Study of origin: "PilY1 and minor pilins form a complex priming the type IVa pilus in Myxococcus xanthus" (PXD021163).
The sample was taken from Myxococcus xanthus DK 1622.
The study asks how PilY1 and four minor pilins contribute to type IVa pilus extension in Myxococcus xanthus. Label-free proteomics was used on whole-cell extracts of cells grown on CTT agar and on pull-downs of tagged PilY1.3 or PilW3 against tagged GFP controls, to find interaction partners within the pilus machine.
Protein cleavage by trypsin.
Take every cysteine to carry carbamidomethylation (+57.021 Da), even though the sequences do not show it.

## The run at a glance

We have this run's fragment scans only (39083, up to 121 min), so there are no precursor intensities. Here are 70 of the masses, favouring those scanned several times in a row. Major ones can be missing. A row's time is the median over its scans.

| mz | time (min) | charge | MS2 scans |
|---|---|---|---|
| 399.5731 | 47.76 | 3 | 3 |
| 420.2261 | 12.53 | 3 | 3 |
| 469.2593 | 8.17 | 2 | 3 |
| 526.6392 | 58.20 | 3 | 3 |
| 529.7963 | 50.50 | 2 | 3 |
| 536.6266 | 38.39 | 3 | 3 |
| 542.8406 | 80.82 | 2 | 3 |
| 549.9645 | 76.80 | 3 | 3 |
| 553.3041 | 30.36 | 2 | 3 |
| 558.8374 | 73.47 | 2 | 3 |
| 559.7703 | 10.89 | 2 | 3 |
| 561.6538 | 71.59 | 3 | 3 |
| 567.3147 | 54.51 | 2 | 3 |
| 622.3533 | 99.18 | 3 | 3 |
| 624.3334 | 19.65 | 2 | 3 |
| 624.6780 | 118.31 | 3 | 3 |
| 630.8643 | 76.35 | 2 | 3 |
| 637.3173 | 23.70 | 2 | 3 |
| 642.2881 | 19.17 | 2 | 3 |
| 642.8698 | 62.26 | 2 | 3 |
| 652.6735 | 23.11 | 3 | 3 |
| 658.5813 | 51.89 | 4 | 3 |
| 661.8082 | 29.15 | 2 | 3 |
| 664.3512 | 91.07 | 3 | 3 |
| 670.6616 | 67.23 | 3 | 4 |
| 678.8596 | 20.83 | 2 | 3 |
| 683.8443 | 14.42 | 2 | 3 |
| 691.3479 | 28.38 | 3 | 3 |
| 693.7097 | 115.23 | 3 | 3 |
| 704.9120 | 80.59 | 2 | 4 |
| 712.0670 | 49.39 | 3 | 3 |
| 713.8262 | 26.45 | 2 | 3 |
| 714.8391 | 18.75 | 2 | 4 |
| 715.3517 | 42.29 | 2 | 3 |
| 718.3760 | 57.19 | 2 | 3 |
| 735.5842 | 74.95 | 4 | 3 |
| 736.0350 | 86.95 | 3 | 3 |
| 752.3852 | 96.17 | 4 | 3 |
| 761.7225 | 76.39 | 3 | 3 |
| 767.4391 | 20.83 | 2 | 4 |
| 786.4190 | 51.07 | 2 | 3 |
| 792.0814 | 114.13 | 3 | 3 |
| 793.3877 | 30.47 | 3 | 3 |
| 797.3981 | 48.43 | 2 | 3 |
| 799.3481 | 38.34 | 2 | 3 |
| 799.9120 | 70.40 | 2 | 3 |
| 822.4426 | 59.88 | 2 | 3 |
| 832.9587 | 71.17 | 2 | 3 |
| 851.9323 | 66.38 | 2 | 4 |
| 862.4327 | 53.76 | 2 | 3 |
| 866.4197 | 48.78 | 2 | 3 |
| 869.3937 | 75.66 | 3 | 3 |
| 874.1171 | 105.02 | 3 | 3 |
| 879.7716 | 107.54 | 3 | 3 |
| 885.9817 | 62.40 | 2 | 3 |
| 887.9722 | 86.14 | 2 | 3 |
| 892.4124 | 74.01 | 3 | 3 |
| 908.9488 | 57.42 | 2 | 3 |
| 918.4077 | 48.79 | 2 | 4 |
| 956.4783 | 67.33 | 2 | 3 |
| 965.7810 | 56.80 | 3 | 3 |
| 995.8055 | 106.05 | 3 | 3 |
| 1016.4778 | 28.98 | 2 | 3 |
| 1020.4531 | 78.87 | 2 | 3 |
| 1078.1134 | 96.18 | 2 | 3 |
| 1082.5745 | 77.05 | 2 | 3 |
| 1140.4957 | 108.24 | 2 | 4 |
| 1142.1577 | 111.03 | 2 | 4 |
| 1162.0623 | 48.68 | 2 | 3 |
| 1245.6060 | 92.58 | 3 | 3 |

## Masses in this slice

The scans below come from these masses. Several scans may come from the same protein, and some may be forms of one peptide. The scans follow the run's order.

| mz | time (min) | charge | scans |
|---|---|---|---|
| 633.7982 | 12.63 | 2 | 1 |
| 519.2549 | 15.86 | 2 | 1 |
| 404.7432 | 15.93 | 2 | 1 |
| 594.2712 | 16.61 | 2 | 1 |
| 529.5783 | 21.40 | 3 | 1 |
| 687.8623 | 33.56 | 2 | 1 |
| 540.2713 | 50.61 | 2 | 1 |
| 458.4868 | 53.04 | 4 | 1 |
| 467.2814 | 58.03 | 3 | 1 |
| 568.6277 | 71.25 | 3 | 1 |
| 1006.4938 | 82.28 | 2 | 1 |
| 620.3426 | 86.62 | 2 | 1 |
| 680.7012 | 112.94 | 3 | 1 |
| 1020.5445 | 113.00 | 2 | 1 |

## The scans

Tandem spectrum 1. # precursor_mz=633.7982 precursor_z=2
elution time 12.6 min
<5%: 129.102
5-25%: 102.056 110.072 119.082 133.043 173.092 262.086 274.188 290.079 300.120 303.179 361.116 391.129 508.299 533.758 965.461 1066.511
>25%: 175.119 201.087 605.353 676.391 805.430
Ion assignments: 605.353 [y5], 201.087 [b2], 676.391 [y6], 805.430 [y7], 175.119 [y1], 173.092 [a2], 262.086 [int TC], 1066.511 [y9], 965.461 [y8], 508.299 [y4], 391.129 [int ETC], 102.056 [E immonium], 274.188 [y2], 110.072 [H immonium], 133.043 [C(cam) immonium], 290.079 [int CE], 533.758 [y9²⁺], 361.116 [int CEA], 303.179 [y5²⁺]
Leading candidate: AETCEAPPHVR - near certain
Source protein: Isoquinoline 1-oxidoreductase, beta subunit (iorB, Q1D2Y3)

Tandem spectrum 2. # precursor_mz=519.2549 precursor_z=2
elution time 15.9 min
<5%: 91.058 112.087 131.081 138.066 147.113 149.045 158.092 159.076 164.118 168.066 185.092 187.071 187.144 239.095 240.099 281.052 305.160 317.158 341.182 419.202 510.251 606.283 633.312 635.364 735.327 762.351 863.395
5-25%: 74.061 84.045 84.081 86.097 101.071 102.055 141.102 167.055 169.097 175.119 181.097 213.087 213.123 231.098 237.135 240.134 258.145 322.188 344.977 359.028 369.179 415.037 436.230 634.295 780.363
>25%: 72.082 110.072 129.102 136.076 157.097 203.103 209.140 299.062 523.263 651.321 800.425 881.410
Ion assignments: 129.102 [a2], 651.321 [y5], 881.410 [y7], 72.082 [V immonium], 157.097 [b2], 523.263 [y4], 203.103 [int TE-CO], 231.098 [int TE], 175.119 [y1], 780.363 [y6], 74.061 [T immonium], 240.134 [b3-H2O], 634.295 [y5-NH3], 101.071 [Q immonium], 258.145 [b3], 84.045 [E-H2O immonium], 213.087 [int TE-H2O], 436.230 [y3], 102.055 [E immonium], 322.188 [y2], 369.179 [b4-H2O], 633.312 [y5-H2O], 112.087 [R-NH3 immonium], 762.351 [y6-H2O], 510.251 [precursor-H2O²⁺], 317.158 [y5-H2O²⁺], 863.395 [b8], 419.202 [y3-NH3], 158.092 [y1-NH3], 305.160 [y2-NH3]
Leading candidate: GVTEQSNFR - near certain
Source protein: Isoquinoline 1-oxidoreductase, beta subunit (iorB, Q1D2Y3)

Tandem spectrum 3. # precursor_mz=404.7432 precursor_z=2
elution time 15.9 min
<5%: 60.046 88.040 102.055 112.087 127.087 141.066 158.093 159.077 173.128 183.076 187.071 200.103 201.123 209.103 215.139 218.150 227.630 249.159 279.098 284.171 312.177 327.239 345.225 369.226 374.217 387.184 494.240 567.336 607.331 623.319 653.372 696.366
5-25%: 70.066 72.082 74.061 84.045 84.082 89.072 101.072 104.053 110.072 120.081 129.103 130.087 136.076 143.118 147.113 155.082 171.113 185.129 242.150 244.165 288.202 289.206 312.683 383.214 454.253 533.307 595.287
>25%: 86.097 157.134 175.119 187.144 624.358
Ion assignments: 86.097 [L/I immonium], 157.134 [a2], 624.358 [y6], 175.119 [y1], 454.253 [y4], 185.129 [b2], 242.150 [b3], 110.072 [H immonium], 383.214 [y3], 143.118 [int LG-CO], 312.683 [y6²⁺], 171.113 [int LG], 158.093 [y1-NH3], 369.226 [y7²⁺], 312.177 [y2], 567.336 [y5], 112.087 [R-NH3 immonium], 607.331 [y6-NH3], 209.103 [int AH], 227.630 [y4²⁺], 284.171 [y5²⁺]
Leading candidate: ALGLAAHR - near certain
Source protein: Isoquinoline 1-oxidoreductase, beta subunit (iorB, Q1D2Y3)

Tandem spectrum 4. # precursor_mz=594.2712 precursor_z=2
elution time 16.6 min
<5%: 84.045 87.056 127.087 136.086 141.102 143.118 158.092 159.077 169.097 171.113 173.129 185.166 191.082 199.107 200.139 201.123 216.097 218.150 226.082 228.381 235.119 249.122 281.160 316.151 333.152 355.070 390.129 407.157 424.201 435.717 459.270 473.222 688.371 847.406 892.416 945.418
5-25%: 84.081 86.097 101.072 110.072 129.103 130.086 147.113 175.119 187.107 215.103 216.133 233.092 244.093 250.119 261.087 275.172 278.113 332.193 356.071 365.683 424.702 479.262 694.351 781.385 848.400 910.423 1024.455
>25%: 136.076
Ion assignments: 136.076 [Y immonium], 781.385 [y8], 278.113 [b2], 129.103 [y1-H2O], 910.423 [y9], 479.262 [y5], 694.351 [y7], 332.193 [y4], 84.081 [K-NH3 immonium], 261.087 [b2-NH3], 147.113 [y1], 130.086 [y1-NH3], 250.119 [a2], 275.172 [y3], 244.093 [int NE], 101.072 [Q immonium], 390.129 [b3-NH3], 892.416 [y9-H2O], 84.045 [E-H2O immonium], 218.150 [y2], 407.157 [b3], 216.097 [int SQ], 201.123 [y2-NH3], 226.082 [int NE-H2O], 200.139 [y2-H2O], 87.056 [N immonium]
Leading candidate: YNESSQFGGAK - near certain
Source protein: Peptidase, S8 (Subtilisin) family (MXAN_5970, Q1CZR8)

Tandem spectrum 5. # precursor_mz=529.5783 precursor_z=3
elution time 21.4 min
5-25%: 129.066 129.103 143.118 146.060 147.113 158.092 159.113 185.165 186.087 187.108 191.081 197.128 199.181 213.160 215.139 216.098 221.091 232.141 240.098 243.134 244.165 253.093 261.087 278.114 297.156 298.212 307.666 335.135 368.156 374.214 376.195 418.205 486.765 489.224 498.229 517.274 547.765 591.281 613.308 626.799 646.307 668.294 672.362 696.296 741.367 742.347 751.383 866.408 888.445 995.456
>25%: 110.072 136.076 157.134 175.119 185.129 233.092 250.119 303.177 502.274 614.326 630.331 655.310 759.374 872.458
Ion assignments: 136.076 [Y immonium], 614.326 [y6], 250.119 [a2], 303.177 [y3], 175.119 [y1], 110.072 [H immonium], 655.310 [y13²⁺], 751.383 [y7], 278.114 [b2], 591.281 [y11²⁺], 995.456 [y9], 376.195 [y7²⁺], 418.205 [y4], 307.666 [y6²⁺], 216.098 [int GAS], 626.799 [y12²⁺], 159.113 [int SV-CO], 547.765 [y10²⁺], 129.066 [int GA], 866.408 [y8], 489.224 [y9-H2O²⁺], 335.135 [b3], 517.274 [y5], 498.229 [y9²⁺], 261.087 [b2-NH3], 158.092 [y1-NH3], 221.091 [int YG], 187.108 [int SV], 197.128 [int PV], 253.093 [int DH], 646.307 [y13-H2O²⁺], 232.141 [y2]
Leading candidate: NYGASVEDHPVDAGR - near certain
Source protein: Isoquinoline 1-oxidoreductase, beta subunit (iorB, Q1D2Y3)

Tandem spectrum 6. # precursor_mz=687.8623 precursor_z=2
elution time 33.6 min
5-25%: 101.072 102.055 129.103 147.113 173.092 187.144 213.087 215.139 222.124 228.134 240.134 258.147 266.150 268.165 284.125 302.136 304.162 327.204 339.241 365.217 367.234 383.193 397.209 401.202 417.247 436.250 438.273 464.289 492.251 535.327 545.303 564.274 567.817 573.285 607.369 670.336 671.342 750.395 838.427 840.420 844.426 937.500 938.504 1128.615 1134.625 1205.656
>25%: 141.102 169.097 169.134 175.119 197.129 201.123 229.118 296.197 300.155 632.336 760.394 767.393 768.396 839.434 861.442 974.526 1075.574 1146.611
Ion assignments: 229.118 [b2], 861.442 [y7], 201.123 [a2], 1146.611 [y10], 175.119 [y1], 974.526 [y8], 760.394 [y6], 1075.574 [y9], 632.336 [y5], 300.155 [b3], 383.193 [b4-H2O], 102.055 [E immonium], 284.125 [int EAT-H2O], 304.162 [y2], 401.202 [b4], 417.247 [y3], 545.303 [y4], 101.072 [Q immonium], 302.136 [int EAT]
Leading candidate: VEATLTQSQLER - near certain
Source protein: Peptidase, S8 (Subtilisin) family (MXAN_5970, Q1CZR8)

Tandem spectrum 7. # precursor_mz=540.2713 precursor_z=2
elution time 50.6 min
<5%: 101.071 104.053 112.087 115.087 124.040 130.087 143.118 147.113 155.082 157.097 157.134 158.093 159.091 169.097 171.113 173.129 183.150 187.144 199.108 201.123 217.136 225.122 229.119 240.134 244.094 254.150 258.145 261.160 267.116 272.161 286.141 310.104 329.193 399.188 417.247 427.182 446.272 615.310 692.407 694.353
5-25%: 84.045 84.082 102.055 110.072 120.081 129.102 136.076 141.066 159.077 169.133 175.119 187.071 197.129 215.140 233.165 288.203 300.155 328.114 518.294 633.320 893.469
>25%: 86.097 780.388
Ion assignments: 86.097 [L/I immonium], 780.388 [y6], 187.071 [b2], 120.081 [F immonium], 633.320 [y5], 175.119 [y1], 159.077 [a2], 518.294 [y4], 288.203 [y2], 102.055 [E immonium], 233.165 [int IF-CO], 84.045 [E-H2O immonium], 893.469 [y7], 300.155 [b3], 158.093 [y1-NH3], 112.087 [R-NH3 immonium], 417.247 [y3], 272.161 [a3], 261.160 [int IF], 615.310 [y5-H2O]
Leading candidate: GEIFDTELR - near certain
Source protein: Peptidase, S8 (Subtilisin) family (MXAN_5970, Q1CZR8)

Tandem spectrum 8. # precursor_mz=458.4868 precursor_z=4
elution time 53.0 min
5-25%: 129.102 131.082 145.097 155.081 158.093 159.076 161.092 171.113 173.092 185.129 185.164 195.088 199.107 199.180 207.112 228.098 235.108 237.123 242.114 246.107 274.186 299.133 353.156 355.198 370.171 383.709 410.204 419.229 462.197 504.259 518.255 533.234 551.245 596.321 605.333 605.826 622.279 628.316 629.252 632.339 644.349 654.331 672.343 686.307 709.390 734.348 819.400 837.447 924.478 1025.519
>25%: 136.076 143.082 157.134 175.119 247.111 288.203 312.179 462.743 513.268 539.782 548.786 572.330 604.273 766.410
Ion assignments: 175.119 [y1], 136.076 [Y immonium], 548.786 [y10²⁺], 462.743 [y8²⁺], 513.268 [y9²⁺], 572.330 [y4], 766.410 [y6], 157.134 [int AL-CO], 143.082 [b2], 312.179 [y2], 539.782 [y10-H2O²⁺], 604.273 [b7-H2O], 383.709 [y6²⁺], 533.234 [b6-H2O], 185.129 [int AL], 355.198 [y5²⁺], 419.229 [y7²⁺], 837.447 [y7], 709.390 [y5], 924.478 [y8], 235.108 [int YA], 131.082 [int AS-CO], 605.333 [y11²⁺], 159.076 [int AS], 551.245 [b6], 228.098 [int SGT-H2O], 195.088 [int GH], 158.093 [y1-NH3], 246.107 [int SGT], 632.339 [y12-NH3²⁺], 596.321 [y11-H2O²⁺], 370.171 [b5-H2O], 622.279 [b7], 207.112 [int YA-CO], 155.081 [int AT-H2O], 1025.519 [y9], 173.092 [int AT], 504.259 [y9-H2O²⁺], 145.097 [int AT-CO], 353.156 [int SAGH]
Leading candidate: AASGTYALATSAGHIFHR - near certain
Source protein: Peptidase, S8 (Subtilisin) family (MXAN_5970, Q1CZR8)

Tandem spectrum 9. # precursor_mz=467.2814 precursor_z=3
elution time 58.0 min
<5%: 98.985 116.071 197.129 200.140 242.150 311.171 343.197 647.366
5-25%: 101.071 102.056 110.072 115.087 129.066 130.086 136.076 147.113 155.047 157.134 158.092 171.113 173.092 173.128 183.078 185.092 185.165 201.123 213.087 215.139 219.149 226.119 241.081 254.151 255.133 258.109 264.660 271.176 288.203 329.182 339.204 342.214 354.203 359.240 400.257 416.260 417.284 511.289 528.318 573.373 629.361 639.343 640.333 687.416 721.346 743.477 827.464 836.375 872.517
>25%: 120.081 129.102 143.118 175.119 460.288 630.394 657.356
Ion assignments: 630.394 [y6], 460.288 [y4], 657.356 [b6], 175.119 [y1], 143.118 [int LG-CO], 359.240 [y3], 102.056 [E immonium], 573.373 [y5], 288.203 [y2], 827.464 [b8], 528.318 [b5], 400.257 [b4], 743.477 [y7], 101.071 [Q immonium], 171.113 [int LG], 271.176 [y2-NH3], 158.092 [y1-NH3], 201.123 [int SL], 258.109 [int QE], 329.182 [b6²⁺], 173.092 [int TA], 264.660 [b5²⁺], 215.139 [int IT], 640.333 [b6-NH3], 639.343 [b6-H2O], 511.289 [b5-NH3], 342.214 [y3-NH3], 173.128 [int SL-CO], 872.517 [y8], 629.361 [a6], 197.129 [int IT-H2O], 343.197 [int GITA], 242.150 [int LQ], 200.140 [b2]
Leading candidate: KASLQELGITALR - near certain
Source protein: Isoquinoline 1-oxidoreductase, beta subunit (iorB, Q1D2Y3)

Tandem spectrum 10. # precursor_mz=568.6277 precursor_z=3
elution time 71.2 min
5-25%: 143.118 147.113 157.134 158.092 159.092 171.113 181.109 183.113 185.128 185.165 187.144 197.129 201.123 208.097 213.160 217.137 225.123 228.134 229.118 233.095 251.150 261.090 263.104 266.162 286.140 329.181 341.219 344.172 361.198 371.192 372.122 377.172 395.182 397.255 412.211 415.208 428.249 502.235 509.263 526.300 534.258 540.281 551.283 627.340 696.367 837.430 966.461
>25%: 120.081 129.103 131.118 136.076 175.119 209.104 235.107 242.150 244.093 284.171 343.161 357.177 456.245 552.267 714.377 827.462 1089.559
Ion assignments: nothing assigned
Leading candidate: no peptide assigned

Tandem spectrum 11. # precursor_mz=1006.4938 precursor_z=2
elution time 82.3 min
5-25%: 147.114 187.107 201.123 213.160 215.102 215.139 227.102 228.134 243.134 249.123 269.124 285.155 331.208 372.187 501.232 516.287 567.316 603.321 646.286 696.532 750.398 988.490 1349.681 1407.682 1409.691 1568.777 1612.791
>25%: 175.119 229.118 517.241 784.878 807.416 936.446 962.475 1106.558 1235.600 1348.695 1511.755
Ion assignments: 175.119 [y1], 1106.558 [y11], 1235.600 [y12], 1348.695 [y13], 807.416 [y8], 936.446 [y9], 1511.755 [y14], 215.139 [int LE-CO], 603.321 [y6], 501.232 [b6], 187.107 [a2], 215.102 [b2], 1612.791 [y15], 750.398 [y7], 646.286 [b7-H2O], 516.287 [y5], 331.208 [y3], 285.155 [int QGV], 243.134 [int LE]
Leading candidate: DVGGATYLEGLEGFSGQGVR - near certain
Source protein: Peptidase, S8 (Subtilisin) family (MXAN_5970, Q1CZR8)

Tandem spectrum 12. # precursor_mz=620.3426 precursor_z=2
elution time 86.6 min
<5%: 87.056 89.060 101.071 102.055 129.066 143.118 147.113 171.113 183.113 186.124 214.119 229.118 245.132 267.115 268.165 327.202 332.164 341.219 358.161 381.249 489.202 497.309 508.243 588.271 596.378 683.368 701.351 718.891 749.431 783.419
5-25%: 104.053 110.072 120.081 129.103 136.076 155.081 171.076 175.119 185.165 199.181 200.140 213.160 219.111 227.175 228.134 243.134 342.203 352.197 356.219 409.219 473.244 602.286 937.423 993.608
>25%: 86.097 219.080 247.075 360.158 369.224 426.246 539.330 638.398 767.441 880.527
Ion assignments: 247.075 [b2], 86.097 [L/I immonium], 426.246 [y4], 767.441 [y7], 219.080 [a2], 880.527 [y8], 360.158 [b3], 539.330 [y5], 369.224 [y3], 638.398 [y6], 175.119 [y1], 993.608 [y9], 243.134 [int LE], 185.165 [int VL-CO], 199.181 [int LL-CO], 473.244 [b4], 352.197 [y3-NH3], 602.286 [b5], 227.175 [int LL], 409.219 [y4-NH3], 213.160 [int VL], 104.053 [M immonium], 356.219 [int LLE], 342.203 [int LEV], 155.081 [int GP], 497.309 [y9²⁺], 143.118 [int LG-CO], 749.431 [y7-H2O], 701.351 [b6], 102.055 [E immonium], 229.118 [int EV], 268.165 [int LGP], 245.132 [int ML], 332.164 [a3], 171.113 [int LG]
Leading candidate: DMLLEVLGPPR - near certain
Source protein: Isoquinoline 1-oxidoreductase, beta subunit (iorB, Q1D2Y3)

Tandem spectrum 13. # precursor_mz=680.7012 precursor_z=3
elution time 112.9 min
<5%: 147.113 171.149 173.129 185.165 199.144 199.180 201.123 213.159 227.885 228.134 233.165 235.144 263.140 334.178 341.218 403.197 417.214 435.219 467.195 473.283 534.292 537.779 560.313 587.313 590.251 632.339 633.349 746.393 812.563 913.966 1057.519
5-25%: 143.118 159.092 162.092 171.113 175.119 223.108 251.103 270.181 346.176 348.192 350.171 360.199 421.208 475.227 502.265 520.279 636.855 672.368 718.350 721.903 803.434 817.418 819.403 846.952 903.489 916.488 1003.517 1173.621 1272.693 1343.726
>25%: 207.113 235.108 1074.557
Ion assignments: 207.113 [a2], 235.108 [b2], 1074.557 [y10], 1003.517 [y9], 1173.621 [y11], 672.368 [y13²⁺], 360.199 [y3], 817.418 [y7], 718.350 [y6], 721.903 [y14²⁺], 803.434 [y15²⁺], 350.171 [int SYV], 270.181 [int VAV], 171.113 [int VA], 846.952 [y16²⁺], 421.208 [int SYVA], 636.855 [y12²⁺], 175.119 [y1], 903.489 [y17²⁺], 916.488 [y8], 1343.726 [y13], 475.227 [y4], 1272.693 [y12], 143.118 [int VA-CO], 502.265 [y9²⁺], 348.192 [b3], 251.103 [int SY], 223.108 [int SY-CO], 587.313 [y11²⁺], 201.123 [int LS], 171.149 [int VV-CO], 341.218 [int AVVA], 590.251 [y5], 173.129 [int LS-CO], 235.144 [int YV-CO], 334.178 [int YVA], 417.214 [b4-H2O], 537.779 [y10²⁺], 199.144 [int VV], 263.140 [int YV], 1057.519 [y10-NH3], 435.219 [b4]
Leading candidate: SFLSYVAVVASVVKDDQGR - very likely
Source protein: Isoquinoline 1-oxidoreductase, beta subunit (iorB, Q1D2Y3)

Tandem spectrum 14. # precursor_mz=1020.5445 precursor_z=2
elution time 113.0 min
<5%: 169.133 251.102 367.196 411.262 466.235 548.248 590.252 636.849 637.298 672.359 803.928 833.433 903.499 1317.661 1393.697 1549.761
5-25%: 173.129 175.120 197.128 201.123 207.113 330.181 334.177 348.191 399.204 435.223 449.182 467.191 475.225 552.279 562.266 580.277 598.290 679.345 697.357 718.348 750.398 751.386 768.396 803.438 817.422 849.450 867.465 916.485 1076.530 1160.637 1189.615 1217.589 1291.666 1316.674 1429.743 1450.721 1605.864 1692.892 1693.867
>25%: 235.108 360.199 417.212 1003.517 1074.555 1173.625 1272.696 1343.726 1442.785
The same neutral mass as scan 13, in a different charge state and at about the same time. Recurring here: scan 13's y10, y11, y12, y12²⁺, y13, y13²⁺, y15²⁺ and y17²⁺.
Ion assignments: 1173.625 [y11], 1343.726 [y13], 1074.555 [y10], 1272.696 [y12], 360.199 [y3], 1003.517 [y9], 1442.785 [y14], 235.108 [b2], 417.212 [b4-H2O], 348.191 [b3], 817.422 [y7], 175.120 [y1], 718.348 [y6], 475.225 [y4], 580.277 [b5-H2O], 207.113 [a2], 1605.864 [y15], 916.485 [y8], 435.223 [b4], 697.357 [b6], 679.345 [b6-H2O], 330.181 [b3-H2O], 201.123 [int LS], 768.396 [b7], 1692.892 [y16], 849.450 [b8-H2O], 803.438 [y15²⁺], 867.465 [b8], 334.177 [int YVA], 173.129 [int LS-CO], 598.290 [b5], 903.499 [y17²⁺], 672.359 [y13²⁺], 251.102 [int SY], 590.252 [y5], 636.849 [y12²⁺]
Leading candidate: SFLSYVAVVASVVKDDQGR - near certain
Source protein: Isoquinoline 1-oxidoreductase, beta subunit (iorB, Q1D2Y3)

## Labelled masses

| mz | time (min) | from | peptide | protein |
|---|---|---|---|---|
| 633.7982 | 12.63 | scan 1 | AETCEAPPHVR | iorB |
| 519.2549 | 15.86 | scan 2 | GVTEQSNFR | iorB |
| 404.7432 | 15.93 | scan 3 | ALGLAAHR | iorB |
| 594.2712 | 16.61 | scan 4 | YNESSQFGGAK | Peptidase, S8 (Subtilisin) family (Q1CZR8) |
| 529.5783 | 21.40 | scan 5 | NYGASVEDHPVDAGR | iorB |
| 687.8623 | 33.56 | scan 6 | VEATLTQSQLER | Peptidase, S8 (Subtilisin) family (Q1CZR8) |
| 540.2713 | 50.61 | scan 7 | GEIFDTELR | Peptidase, S8 (Subtilisin) family (Q1CZR8) |
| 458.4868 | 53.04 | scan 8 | AASGTYALATSAGHIFHR | Peptidase, S8 (Subtilisin) family (Q1CZR8) |
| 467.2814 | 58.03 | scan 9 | KASLQELGITALR | iorB |
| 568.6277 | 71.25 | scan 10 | unlabelled | - |
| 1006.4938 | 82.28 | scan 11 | DVGGATYLEGLEGFSGQGVR | Peptidase, S8 (Subtilisin) family (Q1CZR8) |
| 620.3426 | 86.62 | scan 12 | DMLLEVLGPPR | iorB |
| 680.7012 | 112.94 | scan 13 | SFLSYVAVVASVVKDDQGR | iorB |
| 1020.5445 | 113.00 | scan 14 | SFLSYVAVVASVVKDDQGR | iorB |

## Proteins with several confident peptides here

- Scans 1, 2, 3, 5, 9, 12, 13 and 14: 7 peptides of Isoquinoline 1-oxidoreductase, beta subunit (iorB, Q1D2Y3). These scans cover residues 506-516, 549-587, 610-636 and 682-690 of its 753 residues.
- Scans 4, 6, 7, 8 and 11: 5 peptides of Peptidase, S8 (Subtilisin) family (MXAN_5970, Q1CZR8). These scans cover residues 67-84, 288-299, 325-353 and 406-416 of its 768 residues.